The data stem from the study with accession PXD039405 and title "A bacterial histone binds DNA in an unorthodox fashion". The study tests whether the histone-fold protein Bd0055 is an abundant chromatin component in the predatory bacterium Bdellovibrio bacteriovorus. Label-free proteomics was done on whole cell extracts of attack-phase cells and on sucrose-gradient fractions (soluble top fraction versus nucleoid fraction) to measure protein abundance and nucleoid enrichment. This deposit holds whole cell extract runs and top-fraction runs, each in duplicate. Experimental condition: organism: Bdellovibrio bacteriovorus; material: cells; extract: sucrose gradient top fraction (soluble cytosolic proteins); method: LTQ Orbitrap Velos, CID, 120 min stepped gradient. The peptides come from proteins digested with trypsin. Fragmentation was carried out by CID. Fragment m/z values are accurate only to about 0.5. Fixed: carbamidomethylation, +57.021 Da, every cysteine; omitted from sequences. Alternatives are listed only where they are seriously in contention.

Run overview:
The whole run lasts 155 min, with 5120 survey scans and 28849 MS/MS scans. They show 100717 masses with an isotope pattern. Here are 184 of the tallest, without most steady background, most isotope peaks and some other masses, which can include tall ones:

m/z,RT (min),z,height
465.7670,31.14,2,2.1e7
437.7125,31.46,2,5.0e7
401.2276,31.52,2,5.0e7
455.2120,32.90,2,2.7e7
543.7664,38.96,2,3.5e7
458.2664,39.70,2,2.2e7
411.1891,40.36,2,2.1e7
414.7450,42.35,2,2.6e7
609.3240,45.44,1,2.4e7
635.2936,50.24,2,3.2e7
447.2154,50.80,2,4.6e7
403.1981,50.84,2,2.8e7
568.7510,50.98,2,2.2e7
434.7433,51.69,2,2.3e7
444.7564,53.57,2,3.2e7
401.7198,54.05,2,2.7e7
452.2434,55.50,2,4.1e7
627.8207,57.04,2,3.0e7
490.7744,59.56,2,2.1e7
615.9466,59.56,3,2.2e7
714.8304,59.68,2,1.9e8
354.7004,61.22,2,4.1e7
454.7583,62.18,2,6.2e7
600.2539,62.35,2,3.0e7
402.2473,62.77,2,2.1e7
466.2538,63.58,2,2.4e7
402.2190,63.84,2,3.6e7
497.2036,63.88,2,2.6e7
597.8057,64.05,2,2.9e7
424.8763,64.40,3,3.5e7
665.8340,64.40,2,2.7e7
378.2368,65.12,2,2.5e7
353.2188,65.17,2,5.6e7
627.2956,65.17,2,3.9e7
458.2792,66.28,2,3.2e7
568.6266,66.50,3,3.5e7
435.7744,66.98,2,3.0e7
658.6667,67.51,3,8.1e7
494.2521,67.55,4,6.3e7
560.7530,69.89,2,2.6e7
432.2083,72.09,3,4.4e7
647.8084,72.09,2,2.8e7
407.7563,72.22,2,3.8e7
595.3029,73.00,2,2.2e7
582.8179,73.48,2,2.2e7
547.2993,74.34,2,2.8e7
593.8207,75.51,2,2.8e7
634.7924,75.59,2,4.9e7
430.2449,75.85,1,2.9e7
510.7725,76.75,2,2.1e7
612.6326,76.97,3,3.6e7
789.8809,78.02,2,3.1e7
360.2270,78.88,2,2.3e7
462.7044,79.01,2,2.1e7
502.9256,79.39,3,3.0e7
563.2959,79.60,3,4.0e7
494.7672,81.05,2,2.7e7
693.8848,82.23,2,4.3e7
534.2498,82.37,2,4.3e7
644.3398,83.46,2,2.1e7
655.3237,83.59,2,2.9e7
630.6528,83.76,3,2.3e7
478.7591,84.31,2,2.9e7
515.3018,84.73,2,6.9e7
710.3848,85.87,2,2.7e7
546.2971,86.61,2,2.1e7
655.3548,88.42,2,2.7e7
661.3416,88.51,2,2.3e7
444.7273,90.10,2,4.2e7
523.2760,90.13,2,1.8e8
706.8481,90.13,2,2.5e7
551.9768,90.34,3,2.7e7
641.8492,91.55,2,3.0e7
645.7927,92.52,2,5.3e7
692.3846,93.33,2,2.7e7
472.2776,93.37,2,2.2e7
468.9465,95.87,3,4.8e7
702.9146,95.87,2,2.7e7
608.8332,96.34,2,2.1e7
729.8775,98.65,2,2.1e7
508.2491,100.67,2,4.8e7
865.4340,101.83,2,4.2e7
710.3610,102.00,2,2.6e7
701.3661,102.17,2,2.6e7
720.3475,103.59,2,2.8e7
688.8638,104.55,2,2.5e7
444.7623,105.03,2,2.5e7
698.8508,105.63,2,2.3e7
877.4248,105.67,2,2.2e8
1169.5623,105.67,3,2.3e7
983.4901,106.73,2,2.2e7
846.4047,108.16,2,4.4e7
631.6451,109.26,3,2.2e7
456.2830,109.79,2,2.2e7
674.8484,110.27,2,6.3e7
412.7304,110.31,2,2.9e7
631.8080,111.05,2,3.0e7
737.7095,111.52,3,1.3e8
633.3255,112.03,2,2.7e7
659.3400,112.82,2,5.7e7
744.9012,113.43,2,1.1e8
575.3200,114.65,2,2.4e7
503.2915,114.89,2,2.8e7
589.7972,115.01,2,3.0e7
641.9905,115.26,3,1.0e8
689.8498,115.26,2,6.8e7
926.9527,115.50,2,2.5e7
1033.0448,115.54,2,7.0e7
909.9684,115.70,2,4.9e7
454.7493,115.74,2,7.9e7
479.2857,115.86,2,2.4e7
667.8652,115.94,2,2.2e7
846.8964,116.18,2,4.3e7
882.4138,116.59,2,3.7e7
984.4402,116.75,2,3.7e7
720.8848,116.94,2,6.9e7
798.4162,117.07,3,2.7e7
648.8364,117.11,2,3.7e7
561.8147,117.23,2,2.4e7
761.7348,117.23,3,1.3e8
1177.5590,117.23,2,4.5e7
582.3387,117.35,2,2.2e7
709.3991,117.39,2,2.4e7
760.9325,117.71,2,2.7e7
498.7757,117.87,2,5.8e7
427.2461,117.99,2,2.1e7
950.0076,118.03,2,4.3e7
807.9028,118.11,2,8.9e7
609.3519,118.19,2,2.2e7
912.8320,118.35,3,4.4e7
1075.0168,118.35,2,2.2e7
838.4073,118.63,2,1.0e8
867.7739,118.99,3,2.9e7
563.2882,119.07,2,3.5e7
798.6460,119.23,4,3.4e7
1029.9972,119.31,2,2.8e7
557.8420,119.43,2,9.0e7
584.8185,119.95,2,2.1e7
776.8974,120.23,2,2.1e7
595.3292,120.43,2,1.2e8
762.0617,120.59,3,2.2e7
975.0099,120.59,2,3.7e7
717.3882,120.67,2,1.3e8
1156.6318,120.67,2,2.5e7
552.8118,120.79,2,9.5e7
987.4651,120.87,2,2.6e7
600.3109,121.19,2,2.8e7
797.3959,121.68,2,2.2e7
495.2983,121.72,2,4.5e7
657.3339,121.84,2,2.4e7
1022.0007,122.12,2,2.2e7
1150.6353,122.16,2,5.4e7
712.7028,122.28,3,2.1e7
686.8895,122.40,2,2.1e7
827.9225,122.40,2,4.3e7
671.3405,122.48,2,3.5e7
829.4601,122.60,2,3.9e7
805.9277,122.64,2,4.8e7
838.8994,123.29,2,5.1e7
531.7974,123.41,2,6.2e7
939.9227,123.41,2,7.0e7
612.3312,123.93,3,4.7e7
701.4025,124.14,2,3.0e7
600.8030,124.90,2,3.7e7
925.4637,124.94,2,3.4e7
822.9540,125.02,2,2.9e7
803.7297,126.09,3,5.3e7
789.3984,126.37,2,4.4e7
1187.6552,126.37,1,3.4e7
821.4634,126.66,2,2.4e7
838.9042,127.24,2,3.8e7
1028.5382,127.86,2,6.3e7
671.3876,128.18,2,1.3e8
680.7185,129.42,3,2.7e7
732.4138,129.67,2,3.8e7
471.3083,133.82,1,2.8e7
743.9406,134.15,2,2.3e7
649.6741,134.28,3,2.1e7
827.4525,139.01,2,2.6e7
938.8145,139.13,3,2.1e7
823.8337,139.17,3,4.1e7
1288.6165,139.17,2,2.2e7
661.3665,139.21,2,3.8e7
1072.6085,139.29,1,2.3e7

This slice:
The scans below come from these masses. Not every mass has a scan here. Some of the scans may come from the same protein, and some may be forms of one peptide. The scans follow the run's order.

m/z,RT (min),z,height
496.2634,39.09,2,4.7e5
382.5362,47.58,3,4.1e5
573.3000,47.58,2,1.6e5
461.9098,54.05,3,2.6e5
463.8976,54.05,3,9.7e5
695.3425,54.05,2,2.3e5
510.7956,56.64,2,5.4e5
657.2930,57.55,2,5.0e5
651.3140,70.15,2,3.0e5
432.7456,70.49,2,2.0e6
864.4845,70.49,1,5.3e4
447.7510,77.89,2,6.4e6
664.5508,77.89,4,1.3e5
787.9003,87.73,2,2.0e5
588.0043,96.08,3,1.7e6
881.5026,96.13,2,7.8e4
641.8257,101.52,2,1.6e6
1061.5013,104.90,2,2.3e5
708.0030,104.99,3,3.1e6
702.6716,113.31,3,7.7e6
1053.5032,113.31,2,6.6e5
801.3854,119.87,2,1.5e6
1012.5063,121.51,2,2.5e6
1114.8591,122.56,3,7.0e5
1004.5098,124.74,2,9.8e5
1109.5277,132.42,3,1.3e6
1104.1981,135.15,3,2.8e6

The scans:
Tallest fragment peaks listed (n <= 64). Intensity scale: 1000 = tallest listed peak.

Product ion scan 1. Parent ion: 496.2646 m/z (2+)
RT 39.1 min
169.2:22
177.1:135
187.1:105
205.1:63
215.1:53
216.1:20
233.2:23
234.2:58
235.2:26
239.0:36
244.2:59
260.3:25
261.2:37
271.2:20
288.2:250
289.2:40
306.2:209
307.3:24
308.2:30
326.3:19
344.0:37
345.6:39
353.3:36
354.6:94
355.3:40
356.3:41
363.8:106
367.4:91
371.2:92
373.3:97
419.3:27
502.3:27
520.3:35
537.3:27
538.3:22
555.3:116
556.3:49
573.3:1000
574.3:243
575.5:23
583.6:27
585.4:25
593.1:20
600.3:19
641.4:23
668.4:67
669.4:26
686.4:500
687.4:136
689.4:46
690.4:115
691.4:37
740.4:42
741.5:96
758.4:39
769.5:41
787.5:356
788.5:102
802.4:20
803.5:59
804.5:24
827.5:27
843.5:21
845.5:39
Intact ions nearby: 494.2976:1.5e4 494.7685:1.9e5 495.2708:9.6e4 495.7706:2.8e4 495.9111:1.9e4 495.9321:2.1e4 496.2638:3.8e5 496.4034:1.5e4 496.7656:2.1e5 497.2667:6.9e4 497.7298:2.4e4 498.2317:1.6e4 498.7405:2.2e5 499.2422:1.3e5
Explained peaks:
177.1: a2
187.1: b2-H2O
205.1: b2
234.2: y2
288.2: b3-H2O
306.2: b3
371.2: y3
419.3: b4
502.3: b5-H2O
520.3: b5
555.3: y5-H2O
573.3: y5
574.3: y5 13C
668.4: y6-H2O
686.4: y6
687.4: y6 13C
740.4: b7-H2O
758.4: b7
769.5: y7-H2O
787.5: y7
788.5: y7 13C
827.5: b8-H2O
845.5: b8
Candidate sequences:
1) GFTITTHSK 99%
Source protein: Activator of Hsp90 ATPase homologue 1/2-like C-terminal domain-containing protein (Bd3667, Q6MH87)

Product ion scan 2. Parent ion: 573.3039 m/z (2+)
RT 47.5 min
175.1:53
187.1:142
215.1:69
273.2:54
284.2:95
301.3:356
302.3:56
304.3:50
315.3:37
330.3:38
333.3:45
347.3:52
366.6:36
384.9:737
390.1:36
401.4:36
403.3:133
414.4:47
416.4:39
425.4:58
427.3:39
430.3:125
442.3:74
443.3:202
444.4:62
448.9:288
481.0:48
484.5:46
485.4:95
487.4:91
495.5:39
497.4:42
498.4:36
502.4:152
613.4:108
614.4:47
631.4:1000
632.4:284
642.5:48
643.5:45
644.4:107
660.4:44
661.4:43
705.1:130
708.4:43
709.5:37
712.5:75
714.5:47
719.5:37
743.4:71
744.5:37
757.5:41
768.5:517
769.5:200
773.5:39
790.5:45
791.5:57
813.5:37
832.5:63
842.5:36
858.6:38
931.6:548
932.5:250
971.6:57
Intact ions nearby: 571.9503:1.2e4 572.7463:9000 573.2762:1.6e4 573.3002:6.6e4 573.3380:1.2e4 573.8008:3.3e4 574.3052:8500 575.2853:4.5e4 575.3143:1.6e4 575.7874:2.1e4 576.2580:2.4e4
Explained peaks:
175.1: y1
187.1: a2
215.1: b2
304.3: y2
384.9: y6++
403.3: y3
487.4: a4
497.4: b4-H2O
502.4: y4
613.4: y5-H2O
631.4: y5
632.4: y5 13C
644.4: b5
743.4: b6
744.5: b6 13C
768.5: y6
769.5: y6 13C
842.5: b7
931.6: y7
932.5: y7 13C
971.6: b8
Candidate sequences:
1) TIYHEVVER 99%
Source protein: Activator of Hsp90 ATPase homologue 1/2-like C-terminal domain-containing protein (Bd3667, Q6MH87)

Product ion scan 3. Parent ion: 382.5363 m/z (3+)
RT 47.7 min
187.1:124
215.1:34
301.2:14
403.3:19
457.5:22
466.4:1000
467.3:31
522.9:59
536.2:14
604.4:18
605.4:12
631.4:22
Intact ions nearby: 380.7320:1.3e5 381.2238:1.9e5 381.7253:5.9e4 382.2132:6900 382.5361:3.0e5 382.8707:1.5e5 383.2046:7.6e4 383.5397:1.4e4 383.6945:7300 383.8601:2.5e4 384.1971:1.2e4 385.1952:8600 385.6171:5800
The same neutral mass as scan 2, at another charge and at about the same time. Recurring here: scan 2's b2, y3 and y5.
Explained peaks:
187.1: a2
215.1: b2
403.3: y3
457.5: y7-H2O++
466.4: y7++
522.9: y8++
631.4: y5
Candidate sequences:
1) TIYHEVVER 99%
Source protein: Activator of Hsp90 ATPase homologue 1/2-like C-terminal domain-containing protein (Bd3667, Q6MH87)

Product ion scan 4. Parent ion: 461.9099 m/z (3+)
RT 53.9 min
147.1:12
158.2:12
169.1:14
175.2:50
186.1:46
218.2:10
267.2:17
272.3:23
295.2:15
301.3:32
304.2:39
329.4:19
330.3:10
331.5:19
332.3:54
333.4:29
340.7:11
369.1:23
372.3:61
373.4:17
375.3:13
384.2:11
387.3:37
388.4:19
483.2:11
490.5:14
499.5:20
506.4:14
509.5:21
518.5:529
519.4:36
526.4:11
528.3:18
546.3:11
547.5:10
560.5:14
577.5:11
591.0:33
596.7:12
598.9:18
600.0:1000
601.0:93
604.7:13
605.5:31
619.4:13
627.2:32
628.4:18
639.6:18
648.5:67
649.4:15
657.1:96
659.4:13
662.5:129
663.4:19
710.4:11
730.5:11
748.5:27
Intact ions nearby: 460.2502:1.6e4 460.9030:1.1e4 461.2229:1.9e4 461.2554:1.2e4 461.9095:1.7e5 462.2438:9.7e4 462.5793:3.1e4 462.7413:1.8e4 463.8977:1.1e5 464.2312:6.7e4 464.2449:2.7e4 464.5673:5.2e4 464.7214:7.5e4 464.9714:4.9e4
Explained peaks:
175.2: y1
186.1: b2
369.1: y3-H2O
387.3: y3
499.5: b8++
509.5: y8-H2O++
518.5: y8++
600.0: y9++
605.5: b10++
657.1: y10++
662.5: y5-H2O
663.4: y5-H2O 13C
Candidate sequences:
1) ANYLEIHRPDR 98%
Source protein: Activator of Hsp90 ATPase homologue 1/2-like C-terminal domain-containing protein (Bd3667, Q6MH87)

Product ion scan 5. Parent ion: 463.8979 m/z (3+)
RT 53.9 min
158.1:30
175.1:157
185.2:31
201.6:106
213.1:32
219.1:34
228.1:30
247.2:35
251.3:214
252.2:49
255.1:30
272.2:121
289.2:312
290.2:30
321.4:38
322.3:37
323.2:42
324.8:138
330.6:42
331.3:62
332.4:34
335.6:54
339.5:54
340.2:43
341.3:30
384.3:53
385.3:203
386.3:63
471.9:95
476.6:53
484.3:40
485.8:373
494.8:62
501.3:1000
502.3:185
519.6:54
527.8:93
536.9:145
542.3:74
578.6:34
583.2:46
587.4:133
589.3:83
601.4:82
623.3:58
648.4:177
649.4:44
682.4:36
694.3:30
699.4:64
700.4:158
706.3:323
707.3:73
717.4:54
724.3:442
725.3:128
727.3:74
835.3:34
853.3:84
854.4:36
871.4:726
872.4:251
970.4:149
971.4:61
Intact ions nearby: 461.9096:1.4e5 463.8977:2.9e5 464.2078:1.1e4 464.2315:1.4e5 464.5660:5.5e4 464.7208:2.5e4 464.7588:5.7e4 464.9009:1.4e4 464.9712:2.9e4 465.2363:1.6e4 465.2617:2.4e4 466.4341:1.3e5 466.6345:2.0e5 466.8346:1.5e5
Explained peaks:
158.1: y1-NH3
175.1: y1
201.6: y3++
251.3: y4++
272.2: y2-NH3
289.2: y2
324.8: y5++
385.3: y3-NH3
386.3: y3-NH3 13C
485.8: b9-H2O++
494.8: b9++
501.3: y4
502.3: y4 13C
527.8: y9-H2O++
536.9: y9++
587.4: y10++
623.3: b6-H2O
648.4: y5
649.4: y5 13C
724.3: b7-H2O
725.3: b7-H2O 13C
871.4: b8-H2O
872.4: b8-H2O 13C
970.4: b9-H2O
971.4: b9-H2O 13C
Candidate sequences:
1) ESTGHETFVINR 99%
Source protein: Activator of Hsp90 ATPase homologue 1/2-like C-terminal domain-containing protein (Bd3667, Q6MH87)

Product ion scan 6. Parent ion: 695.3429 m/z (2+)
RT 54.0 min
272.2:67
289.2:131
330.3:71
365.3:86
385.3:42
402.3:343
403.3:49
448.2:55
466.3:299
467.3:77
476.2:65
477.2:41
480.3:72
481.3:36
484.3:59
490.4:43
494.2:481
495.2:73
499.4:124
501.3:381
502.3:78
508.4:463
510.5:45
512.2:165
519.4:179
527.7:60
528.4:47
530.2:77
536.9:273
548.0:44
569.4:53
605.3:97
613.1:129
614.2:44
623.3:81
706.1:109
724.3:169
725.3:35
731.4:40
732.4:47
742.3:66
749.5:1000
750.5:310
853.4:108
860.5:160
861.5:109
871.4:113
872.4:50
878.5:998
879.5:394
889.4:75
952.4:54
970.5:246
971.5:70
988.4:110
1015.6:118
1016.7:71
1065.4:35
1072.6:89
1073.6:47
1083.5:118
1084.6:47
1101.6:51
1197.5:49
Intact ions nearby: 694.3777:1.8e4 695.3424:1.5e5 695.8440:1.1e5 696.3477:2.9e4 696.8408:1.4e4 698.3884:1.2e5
The same neutral mass as scan 5, in a different charge state and at about the same time. Recurring here: scan 5's y2, y4 and y9++.
Explained peaks:
272.2: y2-NH3
289.2: y2
385.3: y3-NH3
402.3: y3
403.3: y3 13C
494.2: b5-H2O
495.2: b5-H2O 13C
499.4: y8-H2O++
501.3: y4
502.3: y4 13C
508.4: y8++
512.2: b5
536.9: y9++
623.3: b6-H2O
724.3: b7-H2O
725.3: b7-H2O 13C
731.4: y6-H2O
732.4: y6-NH3
742.3: b7
749.5: y6
750.5: y6 13C
860.5: y7-H2O
861.5: y7-H2O 13C
871.4: b8-H2O
872.4: b8-H2O 13C
878.5: y7
879.5: y7 13C
889.4: b8
970.5: b9-H2O
971.5: b9-H2O 13C
988.4: b9
1015.6: y8
1016.7: y8 13C
1072.6: y9
1083.5: b10-H2O
1084.6: b10-H2O 13C
1101.6: b10
1197.5: b11-H2O
Candidate sequences:
1) ESTGHETFVINR 99%
Source protein: Activator of Hsp90 ATPase homologue 1/2-like C-terminal domain-containing protein (Bd3667, Q6MH87)

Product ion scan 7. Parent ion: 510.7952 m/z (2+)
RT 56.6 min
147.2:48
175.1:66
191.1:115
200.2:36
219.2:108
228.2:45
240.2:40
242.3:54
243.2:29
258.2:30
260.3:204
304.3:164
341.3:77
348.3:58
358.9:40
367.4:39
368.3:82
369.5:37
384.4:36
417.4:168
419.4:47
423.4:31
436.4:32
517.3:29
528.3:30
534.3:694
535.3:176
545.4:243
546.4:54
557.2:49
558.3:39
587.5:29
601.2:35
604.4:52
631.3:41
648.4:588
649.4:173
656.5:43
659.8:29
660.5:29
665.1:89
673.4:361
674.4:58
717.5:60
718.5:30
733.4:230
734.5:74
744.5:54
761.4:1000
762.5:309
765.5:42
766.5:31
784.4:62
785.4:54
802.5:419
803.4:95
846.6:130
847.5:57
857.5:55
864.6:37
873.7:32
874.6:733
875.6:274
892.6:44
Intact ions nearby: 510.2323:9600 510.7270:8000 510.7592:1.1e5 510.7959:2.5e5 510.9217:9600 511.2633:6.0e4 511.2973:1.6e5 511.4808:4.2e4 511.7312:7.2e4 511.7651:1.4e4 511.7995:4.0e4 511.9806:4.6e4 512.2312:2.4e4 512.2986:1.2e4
Explained peaks:
147.2: y1
228.2: a2
242.3: y2-H2O
260.3: y2
419.4: b3
517.3: b4-NH3
534.3: b4
535.3: b4 13C
631.3: b5-NH3
648.4: b5
649.4: b5 13C
733.4: a6
761.4: b6
762.5: b6 13C
765.5: y6
846.6: y7-H2O or a7
857.5: b7-NH3
864.6: y7
874.6: b7
875.6: b7 13C
Candidate sequences:
1) RVYDNILK 99%
Source protein: Leucine dehydrogenase (Bd2028, Q6MLI1)

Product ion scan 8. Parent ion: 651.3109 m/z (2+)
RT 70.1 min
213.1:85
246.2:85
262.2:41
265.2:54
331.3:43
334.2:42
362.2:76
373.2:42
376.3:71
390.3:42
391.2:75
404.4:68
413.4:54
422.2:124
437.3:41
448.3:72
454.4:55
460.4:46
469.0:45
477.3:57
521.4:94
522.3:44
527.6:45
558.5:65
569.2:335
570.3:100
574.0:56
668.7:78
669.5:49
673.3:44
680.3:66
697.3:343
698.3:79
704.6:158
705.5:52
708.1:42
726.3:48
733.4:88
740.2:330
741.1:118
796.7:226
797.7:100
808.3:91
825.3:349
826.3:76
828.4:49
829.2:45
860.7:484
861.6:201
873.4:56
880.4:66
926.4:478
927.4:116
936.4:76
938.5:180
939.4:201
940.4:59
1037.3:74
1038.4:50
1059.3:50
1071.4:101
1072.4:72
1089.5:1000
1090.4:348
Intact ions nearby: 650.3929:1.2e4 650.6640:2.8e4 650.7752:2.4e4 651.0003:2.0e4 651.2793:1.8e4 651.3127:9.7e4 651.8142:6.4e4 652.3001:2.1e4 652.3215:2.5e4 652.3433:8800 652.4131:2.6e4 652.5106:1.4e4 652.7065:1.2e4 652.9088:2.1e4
Explained peaks:
213.1: b2
262.2: y2
376.3: b3
413.4: y6++
422.2: y3
477.3: b4
569.2: y4
570.3: y4 13C
680.3: y5-NH3
697.3: y5
698.3: y5 13C
733.4: b6
808.3: y6-NH3
825.3: y6
826.3: y6 13C
880.4: b7
926.4: y7
927.4: y7 13C
1071.4: y8-H2O
1089.5: y8
1090.4: y8 13C
Candidate sequences:
1) IVYTQQFCDK 99%
Source protein: Activator of Hsp90 ATPase homologue 1/2-like C-terminal domain-containing protein (Bd3667, Q6MH87)

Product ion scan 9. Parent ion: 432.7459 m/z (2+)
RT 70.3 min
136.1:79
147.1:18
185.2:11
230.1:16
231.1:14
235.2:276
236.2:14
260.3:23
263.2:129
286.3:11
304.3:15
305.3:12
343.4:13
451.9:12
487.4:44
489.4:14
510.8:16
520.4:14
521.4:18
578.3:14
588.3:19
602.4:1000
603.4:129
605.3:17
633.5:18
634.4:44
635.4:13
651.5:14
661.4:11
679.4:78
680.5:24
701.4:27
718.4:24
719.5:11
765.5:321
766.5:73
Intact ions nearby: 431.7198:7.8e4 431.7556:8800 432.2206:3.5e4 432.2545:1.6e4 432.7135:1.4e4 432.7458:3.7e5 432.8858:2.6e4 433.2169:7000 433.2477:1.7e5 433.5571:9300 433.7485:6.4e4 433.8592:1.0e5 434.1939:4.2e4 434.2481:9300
Against scan 7, the neutral mass is about 156.10 Da lighter. Recurring here: scan 7's y2 and y6. Moved by the same mass: that scan's b3 to 263.2 (b2 here), b7 to 718.4 (b6 here).
Explained peaks:
136.1: imm(Y)
235.2: a2
260.3: y2
263.2: b2
487.4: y4
602.4: y5
603.4: y5 13C
701.4: b6-NH3
718.4: b6
719.5: b6 13C
765.5: y6
766.5: y6 13C
Candidate sequences:
1) VYDNILK 99%
Source protein: Leucine dehydrogenase (Bd2028, Q6MLI1)

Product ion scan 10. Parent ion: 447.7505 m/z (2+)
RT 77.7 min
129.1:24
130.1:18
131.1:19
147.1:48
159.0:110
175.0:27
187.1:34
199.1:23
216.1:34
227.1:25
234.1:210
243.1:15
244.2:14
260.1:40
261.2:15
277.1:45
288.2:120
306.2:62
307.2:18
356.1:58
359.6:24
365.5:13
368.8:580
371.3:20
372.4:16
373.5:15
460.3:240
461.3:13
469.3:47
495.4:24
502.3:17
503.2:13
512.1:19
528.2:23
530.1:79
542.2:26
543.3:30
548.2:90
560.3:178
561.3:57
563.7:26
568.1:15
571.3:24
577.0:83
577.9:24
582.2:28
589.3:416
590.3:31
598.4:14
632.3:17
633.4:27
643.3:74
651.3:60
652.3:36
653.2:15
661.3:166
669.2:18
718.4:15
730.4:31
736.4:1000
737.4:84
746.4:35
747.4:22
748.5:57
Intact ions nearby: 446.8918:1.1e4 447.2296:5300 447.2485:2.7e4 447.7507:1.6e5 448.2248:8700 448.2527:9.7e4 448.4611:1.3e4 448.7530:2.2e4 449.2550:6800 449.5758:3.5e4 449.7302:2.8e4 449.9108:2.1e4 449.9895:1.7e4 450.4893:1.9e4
Explained peaks:
129.1: y1-H2O
147.1: y1
159.0: b2
216.1: y2-H2O
234.1: y2
288.2: b3-H2O
306.2: b3
368.8: y6++
460.3: y4
461.3: y4 13C
548.2: b5
571.3: y5-H2O
589.3: y5
590.3: y5 13C
633.4: a6
643.3: b6-H2O
661.3: b6
730.4: b7-H2O
736.4: y6
737.4: y6 13C
748.5: b7
Candidate sequences:
1) GTFELISK 50%
2) GTFEIISK 50%
Source protein: Leucine dehydrogenase (Bd2028, Q6MLI1)

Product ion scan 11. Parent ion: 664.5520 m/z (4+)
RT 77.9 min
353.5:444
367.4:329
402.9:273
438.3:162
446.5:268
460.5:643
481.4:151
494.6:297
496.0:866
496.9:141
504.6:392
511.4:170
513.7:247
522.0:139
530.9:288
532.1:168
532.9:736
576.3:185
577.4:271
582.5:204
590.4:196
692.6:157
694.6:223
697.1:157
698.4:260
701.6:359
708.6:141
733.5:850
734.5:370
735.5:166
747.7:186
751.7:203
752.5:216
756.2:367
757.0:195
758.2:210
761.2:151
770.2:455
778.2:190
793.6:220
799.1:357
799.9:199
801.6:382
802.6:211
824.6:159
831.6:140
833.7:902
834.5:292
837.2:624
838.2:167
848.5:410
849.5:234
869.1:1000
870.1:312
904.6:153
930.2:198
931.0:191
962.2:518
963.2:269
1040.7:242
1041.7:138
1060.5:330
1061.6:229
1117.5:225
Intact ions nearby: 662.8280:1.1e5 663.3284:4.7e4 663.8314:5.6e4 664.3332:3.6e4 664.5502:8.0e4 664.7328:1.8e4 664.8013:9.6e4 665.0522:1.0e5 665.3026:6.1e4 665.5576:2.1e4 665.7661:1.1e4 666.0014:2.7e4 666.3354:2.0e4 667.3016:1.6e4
Explained peaks:
460.5: b8++
496.0: b9++
530.9: y9++
532.9: b14+++
576.3: y4
577.4: b10++
692.6: b12-H2O++ or y12-H2O++
701.6: y12++ or b12++
733.5: b7
734.5: b7 13C
756.2: b20+++
770.2: b13++
833.7: y14++
837.2: b22+++
848.5: y7
849.5: y7 13C
869.1: y15++
904.6: b16++
962.2: y16++
1040.7: b19++
1060.5: y9
1061.6: y9 13C
1117.5: y10
Candidate sequences:
1) DLRPGGHWAYTM(ox)HGPDGTNWENK 99%
Source protein: Activator of Hsp90 ATPase homologue 1/2-like C-terminal domain-containing protein (Bd3667, Q6MH87)

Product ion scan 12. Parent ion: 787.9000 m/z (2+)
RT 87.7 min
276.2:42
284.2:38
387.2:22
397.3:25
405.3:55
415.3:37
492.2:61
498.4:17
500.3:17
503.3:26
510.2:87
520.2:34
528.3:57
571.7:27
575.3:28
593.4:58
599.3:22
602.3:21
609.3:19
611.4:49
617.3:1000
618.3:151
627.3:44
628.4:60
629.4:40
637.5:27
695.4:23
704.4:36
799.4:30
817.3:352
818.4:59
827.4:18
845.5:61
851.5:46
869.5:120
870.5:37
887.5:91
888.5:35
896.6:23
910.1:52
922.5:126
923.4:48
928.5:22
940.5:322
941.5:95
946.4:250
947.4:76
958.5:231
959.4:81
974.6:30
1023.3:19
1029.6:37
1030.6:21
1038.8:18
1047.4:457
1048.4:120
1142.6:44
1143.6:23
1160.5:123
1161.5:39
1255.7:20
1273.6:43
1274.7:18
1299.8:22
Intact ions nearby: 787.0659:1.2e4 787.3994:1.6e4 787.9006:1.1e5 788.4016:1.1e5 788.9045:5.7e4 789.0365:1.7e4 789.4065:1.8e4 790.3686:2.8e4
Explained peaks:
276.2: y2
284.2: b3-H2O
397.3: b4-H2O
405.3: y3
415.3: b4
500.3: a5
503.3: y4-NH3
510.2: b5-H2O
520.2: y4
528.3: b5
599.3: y5-H2O
611.4: b6-H2O
617.3: y5
618.3: y5 13C
629.4: b6
637.5: y11++
799.4: y7-H2O
817.3: y7
818.4: y7 13C
869.5: b8-H2O
870.5: b8-H2O 13C
887.5: b8
888.5: b8 13C
940.5: b9-H2O
941.5: b9-H2O 13C
946.4: y8
947.4: y8 13C
958.5: b9
959.4: b9 13C
1047.4: y9
1048.4: y9 13C
1160.5: y10
1161.5: y10 13C
1255.7: y11-H2O
1273.6: y11
1274.7: y11 13C
Candidate sequences:
1) TTVLLTEEAPDETR 99%
Source protein: Activator of Hsp90 ATPase homologue 1/2-like C-terminal domain-containing protein (Bd3667, Q6MH87)

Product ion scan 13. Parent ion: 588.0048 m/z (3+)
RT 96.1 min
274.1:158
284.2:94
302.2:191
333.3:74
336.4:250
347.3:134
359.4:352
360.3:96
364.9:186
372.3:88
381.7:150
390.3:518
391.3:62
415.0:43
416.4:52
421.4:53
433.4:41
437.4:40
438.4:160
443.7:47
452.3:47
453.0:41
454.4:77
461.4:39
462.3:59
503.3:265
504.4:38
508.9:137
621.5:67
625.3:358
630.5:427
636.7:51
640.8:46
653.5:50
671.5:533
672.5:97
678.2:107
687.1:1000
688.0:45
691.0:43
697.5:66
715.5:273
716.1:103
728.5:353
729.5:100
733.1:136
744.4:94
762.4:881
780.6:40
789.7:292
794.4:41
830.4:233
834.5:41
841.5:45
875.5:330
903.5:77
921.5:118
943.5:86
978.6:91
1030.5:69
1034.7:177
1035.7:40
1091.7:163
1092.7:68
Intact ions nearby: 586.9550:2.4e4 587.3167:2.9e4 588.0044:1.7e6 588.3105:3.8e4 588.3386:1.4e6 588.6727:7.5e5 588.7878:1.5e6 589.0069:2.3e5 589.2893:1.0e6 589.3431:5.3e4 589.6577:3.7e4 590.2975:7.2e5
Explained peaks:
333.3: y3
336.4: y7++
364.9: y8++
390.3: y4
391.3: y4 13C
421.4: y9++
452.3: b9-H2O++
454.4: a5
461.4: b9++
503.3: y5
504.4: y5 13C
508.9: b10-H2O++
621.5: b13-H2O++
630.5: b13++
640.8: y13++
653.5: y7-H2O
671.5: y7
672.5: y7 13C
678.2: b14-H2O++
687.1: b14++
697.5: y14++
715.5: b15++ or b7-H2O
728.5: y8
729.5: y8 13C
733.1: y15++
744.4: b16++
780.6: y16-H2O++
789.7: y16++
794.4: b17++
834.5: b8
841.5: y9
903.5: b9-H2O
921.5: b9
1034.7: b10
1035.7: b10 13C
1091.7: b11
1092.7: b11 13C
Candidate sequences:
1) AIIAIHNTSLGPALGGTR 99%
Source protein: Leucine dehydrogenase (Bd2028, Q6MLI1)

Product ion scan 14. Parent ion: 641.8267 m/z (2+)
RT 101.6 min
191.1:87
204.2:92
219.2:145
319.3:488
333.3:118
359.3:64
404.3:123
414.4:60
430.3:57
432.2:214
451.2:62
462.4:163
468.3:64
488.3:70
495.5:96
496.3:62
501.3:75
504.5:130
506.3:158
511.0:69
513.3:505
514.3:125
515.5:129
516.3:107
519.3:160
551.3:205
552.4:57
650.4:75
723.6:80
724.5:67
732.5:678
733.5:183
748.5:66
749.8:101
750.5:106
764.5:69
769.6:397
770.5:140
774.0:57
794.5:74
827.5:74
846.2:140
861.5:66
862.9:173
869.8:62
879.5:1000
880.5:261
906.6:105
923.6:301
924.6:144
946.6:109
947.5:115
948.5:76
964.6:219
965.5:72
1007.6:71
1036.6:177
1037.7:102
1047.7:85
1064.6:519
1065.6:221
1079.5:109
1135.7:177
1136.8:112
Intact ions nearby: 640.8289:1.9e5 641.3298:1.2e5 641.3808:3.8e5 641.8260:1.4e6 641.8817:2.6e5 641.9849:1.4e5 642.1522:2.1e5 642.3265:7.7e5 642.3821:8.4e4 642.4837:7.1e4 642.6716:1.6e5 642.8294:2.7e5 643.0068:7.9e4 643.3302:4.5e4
Explained peaks:
191.1: a2
204.2: y2
219.2: b2
319.3: y3
404.3: b4
432.2: y4
495.5: y9-H2O++
501.3: y5-H2O
504.5: y9++
519.3: y5
551.3: b5
552.4: b5 13C
650.4: b6
732.5: y7
733.5: y7 13C
764.5: b7
861.5: y8-H2O
879.5: y8
880.5: y8 13C
946.6: b9-H2O
947.5: b9-NH3
948.5: b9-NH3 13C
964.6: b9
965.5: b9 13C
1007.6: y9
1064.6: y10
1065.6: y10 13C
1079.5: b10
Candidate sequences:
1) AFGQFVNSLN(deam)GK 98%
Source protein: Leucine dehydrogenase (Bd2028, Q6MLI1)

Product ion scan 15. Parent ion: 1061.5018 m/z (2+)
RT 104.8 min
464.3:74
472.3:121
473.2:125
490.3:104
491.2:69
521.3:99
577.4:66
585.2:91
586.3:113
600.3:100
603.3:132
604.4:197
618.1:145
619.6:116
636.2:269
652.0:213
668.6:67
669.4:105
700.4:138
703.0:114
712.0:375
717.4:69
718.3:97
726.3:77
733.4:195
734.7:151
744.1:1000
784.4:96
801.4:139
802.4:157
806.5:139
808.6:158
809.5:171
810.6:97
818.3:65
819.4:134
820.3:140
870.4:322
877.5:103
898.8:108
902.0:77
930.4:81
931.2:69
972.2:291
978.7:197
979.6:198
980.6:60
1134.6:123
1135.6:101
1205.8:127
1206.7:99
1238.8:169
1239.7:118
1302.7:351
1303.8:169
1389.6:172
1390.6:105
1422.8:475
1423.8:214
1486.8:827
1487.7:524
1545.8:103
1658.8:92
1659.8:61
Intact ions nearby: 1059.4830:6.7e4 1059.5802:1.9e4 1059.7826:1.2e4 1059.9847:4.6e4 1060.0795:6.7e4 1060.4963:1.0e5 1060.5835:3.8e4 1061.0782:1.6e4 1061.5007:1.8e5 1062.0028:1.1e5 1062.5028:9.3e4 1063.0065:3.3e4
Explained peaks:
464.3: y4
521.3: b6
577.4: y5
603.3: y11++
618.1: b7-H2O
636.2: b7
652.0: y12++
733.4: y7
744.1: y14++
801.4: y15++
802.4: b9-H2O
820.3: b9
870.4: y8
902.0: y18++
930.4: y19++
1205.8: y11
1206.7: y11 13C
1302.7: y12
1303.8: y12 13C
1389.6: b14
1390.6: b14 13C
1486.8: y14
1487.7: y14 13C
1545.8: b16
1658.8: y16
1659.8: y16 13C
Candidate sequences:
1) DFGGSGDPSPYTAHGVLM(ox)GIK 99%
Source protein: Leucine dehydrogenase (Bd2028, Q6MLI1)

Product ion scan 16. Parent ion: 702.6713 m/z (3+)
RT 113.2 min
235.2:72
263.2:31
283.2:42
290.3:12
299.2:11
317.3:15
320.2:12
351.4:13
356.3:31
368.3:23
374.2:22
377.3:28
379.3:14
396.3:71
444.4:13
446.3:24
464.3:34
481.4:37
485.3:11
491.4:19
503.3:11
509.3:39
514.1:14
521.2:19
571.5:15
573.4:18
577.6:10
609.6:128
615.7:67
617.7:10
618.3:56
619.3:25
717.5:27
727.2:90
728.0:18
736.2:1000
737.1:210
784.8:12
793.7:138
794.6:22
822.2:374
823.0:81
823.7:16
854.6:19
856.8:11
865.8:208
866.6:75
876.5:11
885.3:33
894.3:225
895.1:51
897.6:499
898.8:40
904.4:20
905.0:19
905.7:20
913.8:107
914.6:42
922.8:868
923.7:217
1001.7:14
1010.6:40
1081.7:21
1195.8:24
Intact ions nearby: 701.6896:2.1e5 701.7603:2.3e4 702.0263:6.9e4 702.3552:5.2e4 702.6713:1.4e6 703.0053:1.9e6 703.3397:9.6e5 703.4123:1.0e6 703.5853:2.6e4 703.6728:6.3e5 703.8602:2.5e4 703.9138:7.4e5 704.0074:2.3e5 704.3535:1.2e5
Against scan 15, this peptide measures about 16.00 Da lighter. Shifted by that mass, divided by the ion's charge: that scan's y7 to 717.5, y14++ to 736.2, y15++ to 793.7, y18++ to 894.3, y19++ to 922.8.
Explained peaks:
235.2: a2
263.2: b2
377.3: b4
446.3: b5-H2O
464.3: b5
717.5: y7
727.2: y14-H2O++
736.2: y14++
793.7: y15++
822.2: y16++
865.8: y17++
894.3: y18++
913.8: y19-H2O++ or y19-NH3++
922.8: y19++
Candidate sequences:
1) DFGGSGDPSPYTAHGVLMGIK 99%
Source protein: Leucine dehydrogenase (Bd2028, Q6MLI1)

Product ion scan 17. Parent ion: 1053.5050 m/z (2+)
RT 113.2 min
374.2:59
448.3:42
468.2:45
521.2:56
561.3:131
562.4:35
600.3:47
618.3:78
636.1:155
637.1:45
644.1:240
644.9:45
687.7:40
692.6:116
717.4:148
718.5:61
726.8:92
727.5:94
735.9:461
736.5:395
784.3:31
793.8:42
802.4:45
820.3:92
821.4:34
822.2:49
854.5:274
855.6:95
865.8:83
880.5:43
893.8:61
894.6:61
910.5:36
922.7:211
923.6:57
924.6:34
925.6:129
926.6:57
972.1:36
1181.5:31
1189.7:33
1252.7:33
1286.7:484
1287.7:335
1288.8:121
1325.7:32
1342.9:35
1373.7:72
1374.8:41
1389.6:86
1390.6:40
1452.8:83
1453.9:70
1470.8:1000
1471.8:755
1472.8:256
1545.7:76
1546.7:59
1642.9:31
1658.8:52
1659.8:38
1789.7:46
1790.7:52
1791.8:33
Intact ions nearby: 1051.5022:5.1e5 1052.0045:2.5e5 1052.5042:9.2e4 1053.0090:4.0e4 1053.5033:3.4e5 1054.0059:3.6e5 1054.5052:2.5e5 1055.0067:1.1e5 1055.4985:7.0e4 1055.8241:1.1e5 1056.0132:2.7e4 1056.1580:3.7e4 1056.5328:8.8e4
Same neutral mass as scan 16, in a different charge state and at about the same time. Recurring here: scan 16's y7, y14++, y17++ and y19++.
Explained peaks:
448.3: y4
521.2: b6
561.3: y5
562.4: y5 13C
618.3: b7-H2O
636.1: b7
637.1: b7 13C
644.1: y12++
717.4: y7
718.5: y7 13C
726.8: y14-H2O++
735.9: y14++
802.4: b9-H2O
820.3: b9
821.4: b9 13C
854.5: y8
855.6: y8 13C
865.8: y17++
922.7: y19++
925.6: y9
926.6: y9 13C
1181.5: b12
1189.7: y11
1286.7: y12
1287.7: y12 13C
1373.7: y13
1374.8: y13 13C
1389.6: b14
1390.6: b14 13C
1452.8: y14-H2O
1453.9: y14-H2O 13C
1470.8: y14
1471.8: y14 13C
1545.7: b16
1546.7: b16 13C
1642.9: y16
1658.8: b17
1659.8: b17 13C
1789.7: b18
1790.7: b18 13C
Candidate sequences:
1) DFGGSGDPSPYTAHGVLMGIK 99%
Source protein: Leucine dehydrogenase (Bd2028, Q6MLI1)

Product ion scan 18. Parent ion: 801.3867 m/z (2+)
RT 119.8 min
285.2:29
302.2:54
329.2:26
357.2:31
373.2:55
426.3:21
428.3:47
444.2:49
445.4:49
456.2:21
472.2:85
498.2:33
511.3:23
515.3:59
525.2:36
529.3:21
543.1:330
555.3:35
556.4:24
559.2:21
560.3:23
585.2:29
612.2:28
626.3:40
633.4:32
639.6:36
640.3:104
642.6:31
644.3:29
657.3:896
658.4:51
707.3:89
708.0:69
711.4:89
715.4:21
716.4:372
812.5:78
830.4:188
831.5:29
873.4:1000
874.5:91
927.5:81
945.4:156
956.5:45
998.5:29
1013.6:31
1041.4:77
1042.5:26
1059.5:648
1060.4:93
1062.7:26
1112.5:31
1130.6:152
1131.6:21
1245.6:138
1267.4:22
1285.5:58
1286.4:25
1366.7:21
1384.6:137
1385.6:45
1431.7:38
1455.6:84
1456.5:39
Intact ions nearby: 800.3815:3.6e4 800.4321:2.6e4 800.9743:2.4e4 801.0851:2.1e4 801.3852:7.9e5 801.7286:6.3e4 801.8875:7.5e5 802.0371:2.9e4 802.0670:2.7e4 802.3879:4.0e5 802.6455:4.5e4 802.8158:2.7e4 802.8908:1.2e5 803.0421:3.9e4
Explained peaks:
329.2: a3
357.2: b3
444.2: a4
445.4: y4
472.2: b4
515.3: a5
525.2: b5-H2O
543.1: b5
560.3: y5
640.3: y6-NH3
657.3: y6
658.4: y6 13C
707.3: y12-H2O++
711.4: b6-H2O
716.4: y12++
812.5: b7-H2O
830.4: b7
831.5: b7 13C
873.4: y8
874.5: y8 13C
927.5: b8-H2O
945.4: b8
1041.4: y9-H2O
1059.5: y9
1060.4: y9 13C
1112.5: y10-H2O
1130.6: y10
1131.6: y10 13C
1245.6: y11
1267.4: b11-H2O
1285.5: b11
1286.4: b11 13C
1366.7: b12-H2O
1384.6: b12
1385.6: b12 13C
1431.7: y12
1455.6: b13
1456.5: b13 13C
Candidate sequences:
1) AVWDAWTDPDQVAK 99%
Source protein: Activator of Hsp90 ATPase homologue 1/2-like C-terminal domain-containing protein (Bd3667, Q6MH87)

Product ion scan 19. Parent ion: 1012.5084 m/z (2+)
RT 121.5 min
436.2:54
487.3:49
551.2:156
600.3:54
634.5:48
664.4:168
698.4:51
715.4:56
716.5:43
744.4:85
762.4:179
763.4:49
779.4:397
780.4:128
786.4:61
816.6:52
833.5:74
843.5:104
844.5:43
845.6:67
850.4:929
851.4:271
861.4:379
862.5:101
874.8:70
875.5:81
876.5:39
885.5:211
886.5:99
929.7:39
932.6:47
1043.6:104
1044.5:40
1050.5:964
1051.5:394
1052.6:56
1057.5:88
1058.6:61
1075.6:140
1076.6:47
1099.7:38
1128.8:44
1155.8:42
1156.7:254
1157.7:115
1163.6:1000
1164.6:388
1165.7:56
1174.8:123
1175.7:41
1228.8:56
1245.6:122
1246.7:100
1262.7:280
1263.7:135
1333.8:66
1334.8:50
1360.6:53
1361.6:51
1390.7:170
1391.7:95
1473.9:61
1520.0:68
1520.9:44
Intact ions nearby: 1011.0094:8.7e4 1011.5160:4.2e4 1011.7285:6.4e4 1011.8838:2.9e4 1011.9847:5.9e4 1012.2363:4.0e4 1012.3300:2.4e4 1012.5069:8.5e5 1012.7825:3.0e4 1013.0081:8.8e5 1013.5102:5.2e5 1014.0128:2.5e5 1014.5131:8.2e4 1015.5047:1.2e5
Explained peaks:
436.2: y3
487.3: b4-H2O
551.2: y4
634.5: b5
664.4: y5
744.4: b7-H2O
762.4: b7
763.4: b7 13C
779.4: y6
780.4: y6 13C
833.5: a8
843.5: b8-H2O
844.5: b8-H2O 13C
850.4: y7
851.4: y7 13C
861.4: b8
862.5: b8 13C
1050.5: y9
1051.5: y9 13C
1057.5: b10-H2O
1075.6: b10
1076.6: b10 13C
1156.7: b11-H2O
1157.7: b11-H2O 13C
1163.6: y10
1164.6: y10 13C
1174.8: b11
1175.7: b11 13C
1245.6: b12 or y11-NH3
1262.7: y11
1263.7: y11 13C
1333.8: y12
1334.8: y12 13C
1390.7: y13
1391.7: y13 13C
1473.9: b14
Candidate sequences:
1) YLVEEGAVITVADIDM(ox)NR 99%
Source protein: Leucine dehydrogenase (Bd2028, Q6MLI1)

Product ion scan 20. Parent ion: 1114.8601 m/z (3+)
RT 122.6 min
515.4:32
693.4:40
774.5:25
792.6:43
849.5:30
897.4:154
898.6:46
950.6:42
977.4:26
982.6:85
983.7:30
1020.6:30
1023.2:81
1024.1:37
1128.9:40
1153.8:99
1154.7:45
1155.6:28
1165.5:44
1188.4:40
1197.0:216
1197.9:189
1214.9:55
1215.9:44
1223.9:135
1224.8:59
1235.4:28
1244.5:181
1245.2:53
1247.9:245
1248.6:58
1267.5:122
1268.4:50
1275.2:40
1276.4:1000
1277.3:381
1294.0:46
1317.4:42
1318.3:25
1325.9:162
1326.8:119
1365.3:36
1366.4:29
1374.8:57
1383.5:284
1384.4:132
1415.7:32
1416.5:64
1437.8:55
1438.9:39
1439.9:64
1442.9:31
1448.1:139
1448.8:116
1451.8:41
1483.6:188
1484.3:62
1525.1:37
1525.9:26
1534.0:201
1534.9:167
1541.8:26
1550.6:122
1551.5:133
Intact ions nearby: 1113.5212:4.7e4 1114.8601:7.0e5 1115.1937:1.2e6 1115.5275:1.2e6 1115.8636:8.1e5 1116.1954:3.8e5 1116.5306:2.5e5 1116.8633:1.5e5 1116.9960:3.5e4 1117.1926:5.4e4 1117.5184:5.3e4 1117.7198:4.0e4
Explained peaks:
515.4: y5
693.4: b6
849.5: b8
897.4: y8
898.6: y8 13C
950.6: b9
982.6: y16++
1023.2: y27+++
1153.8: y19++
1197.0: y20++
1223.9: b21++
1247.9: y21++
1276.4: y22++
1325.9: y23++
1365.3: b23++
1383.5: y24++
1437.8: y12
1438.9: y12 13C
1448.1: y25++
1483.6: y26++
1534.0: y27++
1550.6: y13 or b27++
Candidate sequences:
1) YITAEDVGTSVQDM(ox)EHIYM(ox)ETPWVTGIPK 99%
Source protein: Leucine dehydrogenase (Bd2028, Q6MLI1)

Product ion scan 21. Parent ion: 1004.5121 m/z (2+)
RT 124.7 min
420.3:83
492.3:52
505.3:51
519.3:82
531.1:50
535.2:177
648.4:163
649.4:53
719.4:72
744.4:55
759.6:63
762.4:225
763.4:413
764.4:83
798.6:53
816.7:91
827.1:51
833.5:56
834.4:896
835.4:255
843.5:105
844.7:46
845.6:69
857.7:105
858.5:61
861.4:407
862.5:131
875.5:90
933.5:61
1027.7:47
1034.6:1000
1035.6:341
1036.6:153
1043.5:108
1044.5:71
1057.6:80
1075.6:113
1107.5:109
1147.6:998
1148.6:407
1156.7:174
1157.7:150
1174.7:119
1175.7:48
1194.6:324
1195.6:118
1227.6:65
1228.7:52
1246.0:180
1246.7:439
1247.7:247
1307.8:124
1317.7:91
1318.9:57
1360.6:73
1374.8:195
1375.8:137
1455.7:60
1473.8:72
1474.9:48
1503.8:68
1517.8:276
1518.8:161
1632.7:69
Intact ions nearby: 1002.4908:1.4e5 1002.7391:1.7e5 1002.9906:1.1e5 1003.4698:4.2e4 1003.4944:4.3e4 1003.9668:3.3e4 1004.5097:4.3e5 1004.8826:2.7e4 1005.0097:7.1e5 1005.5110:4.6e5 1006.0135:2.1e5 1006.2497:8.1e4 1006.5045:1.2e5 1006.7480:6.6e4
Relative to scan 19, this peptide measures about 15.99 Da lighter. Shared peaks include that scan's b7, b8, b10, b11 and b14. Moved by the same mass: that scan's y3 to 420.3, y4 to 535.2, y5 to 648.4, y6 to 763.4, y7 to 834.4.
Explained peaks:
420.3: y3
505.3: b4
535.2: y4
648.4: y5
649.4: y5 13C
744.4: b7-H2O
762.4: b7
763.4: y6
764.4: y6 13C
833.5: a8
834.4: y7
835.4: y7 13C
843.5: b8-H2O
844.7: b8-H2O 13C
857.7: y16-H2O++
861.4: b8
862.5: b8 13C
933.5: y8
1034.6: y9
1035.6: y9 13C
1057.6: b10-H2O
1075.6: b10
1147.6: y10
1148.6: y10 13C
1156.7: b11-H2O
1157.7: b11-H2O 13C
1174.7: b11
1175.7: b11 13C
1227.6: b12-H2O
1246.7: y11
1247.7: y11 13C
1317.7: y12
1360.6: b13
1374.8: y13
1375.8: y13 13C
1473.8: b14
1474.9: b14 13C
1503.8: y14
1632.7: y15
Candidate sequences:
1) YLVEEGAVITVADIDMNR 99%
Source protein: Leucine dehydrogenase (Bd2028, Q6MLI1)

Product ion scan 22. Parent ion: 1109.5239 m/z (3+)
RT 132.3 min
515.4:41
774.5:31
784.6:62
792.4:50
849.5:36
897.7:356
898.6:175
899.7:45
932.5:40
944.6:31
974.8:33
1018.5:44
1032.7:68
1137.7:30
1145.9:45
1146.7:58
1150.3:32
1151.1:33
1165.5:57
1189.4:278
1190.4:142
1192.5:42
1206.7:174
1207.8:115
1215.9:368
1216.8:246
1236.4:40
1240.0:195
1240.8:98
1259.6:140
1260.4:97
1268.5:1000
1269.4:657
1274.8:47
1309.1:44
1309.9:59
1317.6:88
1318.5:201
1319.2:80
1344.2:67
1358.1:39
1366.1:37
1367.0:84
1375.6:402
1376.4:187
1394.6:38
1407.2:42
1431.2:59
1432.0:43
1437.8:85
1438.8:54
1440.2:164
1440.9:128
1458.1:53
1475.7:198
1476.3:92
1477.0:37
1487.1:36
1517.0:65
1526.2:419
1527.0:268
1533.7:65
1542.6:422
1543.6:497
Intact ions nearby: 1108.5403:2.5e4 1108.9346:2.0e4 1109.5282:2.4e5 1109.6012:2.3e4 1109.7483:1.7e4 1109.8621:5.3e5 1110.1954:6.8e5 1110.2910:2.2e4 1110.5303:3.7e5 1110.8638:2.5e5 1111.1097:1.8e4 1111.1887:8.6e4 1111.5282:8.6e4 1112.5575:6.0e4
Against scan 20, this peptide measures about 16.01 Da lighter. Shared peaks include scan 20's b8, y5, y8 and y12. Moved by the same mass, divided by the ion's charge: that scan's b21++ to 1215.9, y16++ to 974.8, y19++ to 1145.9, y20++ to 1189.4, y21++ to 1240.0.
Explained peaks:
515.4: y5
792.4: b7
849.5: b8
897.7: y8
898.6: y8 13C
932.5: b9-H2O
974.8: y16++
1145.9: y19++
1189.4: y20++
1206.7: b21-H2O++
1215.9: b21++
1240.0: y21++
1259.6: y22-NH3++ or y22-H2O++
1268.5: y22++
1274.8: y11
1317.6: y23++
1375.6: y24++
1437.8: y12
1438.8: y12 13C
1475.7: y26++
1526.2: y27++
1542.6: b27++
Candidate sequences:
1) YITAEDVGTSVQDMEHIYM(ox)ETPWVTGIPK 95%
Source protein: Leucine dehydrogenase (Bd2028, Q6MLI1)

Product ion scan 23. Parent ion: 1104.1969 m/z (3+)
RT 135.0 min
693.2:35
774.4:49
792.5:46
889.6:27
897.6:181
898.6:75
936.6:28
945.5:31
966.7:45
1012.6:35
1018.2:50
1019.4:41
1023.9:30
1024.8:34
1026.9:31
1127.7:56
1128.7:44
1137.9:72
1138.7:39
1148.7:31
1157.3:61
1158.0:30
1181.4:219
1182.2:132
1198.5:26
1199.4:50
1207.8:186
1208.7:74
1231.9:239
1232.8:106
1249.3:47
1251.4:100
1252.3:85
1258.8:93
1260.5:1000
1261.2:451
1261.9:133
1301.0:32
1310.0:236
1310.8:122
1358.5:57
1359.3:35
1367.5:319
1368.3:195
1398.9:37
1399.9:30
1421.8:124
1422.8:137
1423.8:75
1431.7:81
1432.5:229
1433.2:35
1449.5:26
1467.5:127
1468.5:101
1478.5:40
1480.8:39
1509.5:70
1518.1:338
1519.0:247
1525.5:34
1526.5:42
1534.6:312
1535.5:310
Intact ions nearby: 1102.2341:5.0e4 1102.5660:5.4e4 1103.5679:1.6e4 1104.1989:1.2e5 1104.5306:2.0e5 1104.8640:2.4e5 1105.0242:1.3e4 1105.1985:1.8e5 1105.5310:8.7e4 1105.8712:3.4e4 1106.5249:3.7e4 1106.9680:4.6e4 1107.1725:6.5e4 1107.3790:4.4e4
Compared with scan 22, this peptide measures about 15.98 Da lighter. Shared peaks include that scan's b7 and y8. Shifted by that mass, divided by the ion's charge: scan 22's b21++ to 1207.8, y11 to 1258.8, y12 to 1421.8, y16++ to 966.7, y20++ to 1181.4.
Explained peaks:
693.2: b6
774.4: b7-H2O
792.5: b7
897.6: y8
898.6: y8 13C
945.5: b17++
966.7: y16++
1127.7: y10
1128.7: y10 13C
1157.3: b20++
1181.4: y20++
1207.8: b21++
1231.9: y21++
1251.4: y22-H2O++
1258.8: y11
1260.5: y22++
1310.0: y23++
1367.5: y24++
1398.9: b24++
1421.8: y12
1422.8: y25-H2O++
1431.7: y25++
1467.5: y26++
1518.1: y27++
1534.6: b27++ or y13
Candidate sequences:
1) YITAEDVGTSVQDMEHIYMETPWVTGIPK 99%
Source protein: Leucine dehydrogenase (Bd2028, Q6MLI1)

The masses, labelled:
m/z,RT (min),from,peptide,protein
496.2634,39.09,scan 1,GFTITTHSK,Activator of Hsp90 ATPase homologue 1/2-like C-terminal domain-containing protein (Q6MH87)
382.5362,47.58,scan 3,TIYHEVVER,Activator of Hsp90 ATPase homologue 1/2-like C-terminal domain-containing protein (Q6MH87)
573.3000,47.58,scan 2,TIYHEVVER,Activator of Hsp90 ATPase homologue 1/2-like C-terminal domain-containing protein (Q6MH87)
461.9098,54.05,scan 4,ANYLEIHRPDR,Activator of Hsp90 ATPase homologue 1/2-like C-terminal domain-containing protein (Q6MH87)
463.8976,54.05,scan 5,ESTGHETFVINR,Activator of Hsp90 ATPase homologue 1/2-like C-terminal domain-containing protein (Q6MH87)
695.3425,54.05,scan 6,ESTGHETFVINR,Activator of Hsp90 ATPase homologue 1/2-like C-terminal domain-containing protein (Q6MH87)
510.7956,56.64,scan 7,RVYDNILK,Leucine dehydrogenase (Q6MLI1)
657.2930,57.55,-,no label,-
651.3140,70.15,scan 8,IVYTQQFCDK,Activator of Hsp90 ATPase homologue 1/2-like C-terminal domain-containing protein (Q6MH87)
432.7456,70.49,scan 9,VYDNILK,Leucine dehydrogenase (Q6MLI1)
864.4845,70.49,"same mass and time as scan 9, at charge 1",VYDNILK,Leucine dehydrogenase (Q6MLI1)
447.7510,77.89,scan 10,GTFELISK (I or L uncertain),Leucine dehydrogenase (Q6MLI1)
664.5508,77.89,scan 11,DLRPGGHWAYTM(ox)HGPDGTNWENK,Activator of Hsp90 ATPase homologue 1/2-like C-terminal domain-containing protein (Q6MH87)
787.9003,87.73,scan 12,TTVLLTEEAPDETR,Activator of Hsp90 ATPase homologue 1/2-like C-terminal domain-containing protein (Q6MH87)
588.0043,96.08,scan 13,AIIAIHNTSLGPALGGTR,Leucine dehydrogenase (Q6MLI1)
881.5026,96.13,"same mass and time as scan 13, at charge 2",AIIAIHNTSLGPALGGTR,Leucine dehydrogenase (Q6MLI1)
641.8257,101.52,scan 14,AFGQFVNSLN(deam)GK,Leucine dehydrogenase (Q6MLI1)
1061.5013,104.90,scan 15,DFGGSGDPSPYTAHGVLM(ox)GIK,Leucine dehydrogenase (Q6MLI1)
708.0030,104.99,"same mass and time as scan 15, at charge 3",DFGGSGDPSPYTAHGVLM(ox)GIK,Leucine dehydrogenase (Q6MLI1)
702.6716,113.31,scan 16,DFGGSGDPSPYTAHGVLMGIK,Leucine dehydrogenase (Q6MLI1)
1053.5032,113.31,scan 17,DFGGSGDPSPYTAHGVLMGIK,Leucine dehydrogenase (Q6MLI1)
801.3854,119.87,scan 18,AVWDAWTDPDQVAK,Activator of Hsp90 ATPase homologue 1/2-like C-terminal domain-containing protein (Q6MH87)
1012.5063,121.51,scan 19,YLVEEGAVITVADIDM(ox)NR,Leucine dehydrogenase (Q6MLI1)
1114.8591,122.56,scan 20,YITAEDVGTSVQDM(ox)EHIYM(ox)ETPWVTGIPK,Leucine dehydrogenase (Q6MLI1)
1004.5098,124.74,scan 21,YLVEEGAVITVADIDMNR,Leucine dehydrogenase (Q6MLI1)
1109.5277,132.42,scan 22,YITAEDVGTSVQDMEHIYM(ox)ETPWVTGIPK,Leucine dehydrogenase (Q6MLI1)
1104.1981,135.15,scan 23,YITAEDVGTSVQDMEHIYMETPWVTGIPK,Leucine dehydrogenase (Q6MLI1)

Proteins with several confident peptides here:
- Scans 1, 2, 3, 4, 5, 6, 8, 11, 12 and 18: 8 peptides of Activator of Hsp90 ATPase homologue 1/2-like C-terminal domain-containing protein (Bd3667, Q6MH87). These scans cover residues 22-35, 41-81, 151-162, 221-241 and 260-273 of its 317 residues.
- Scans 7, 9, 10, 13, 14, 15, 16, 17, 19, 20, 21, 22 and 23: 8 peptides of Leucine dehydrogenase (Bd2028, Q6MLI1). These scans cover residues 7-14, 33-50, 104-165, 197-214 and 318-325 of its 376 residues.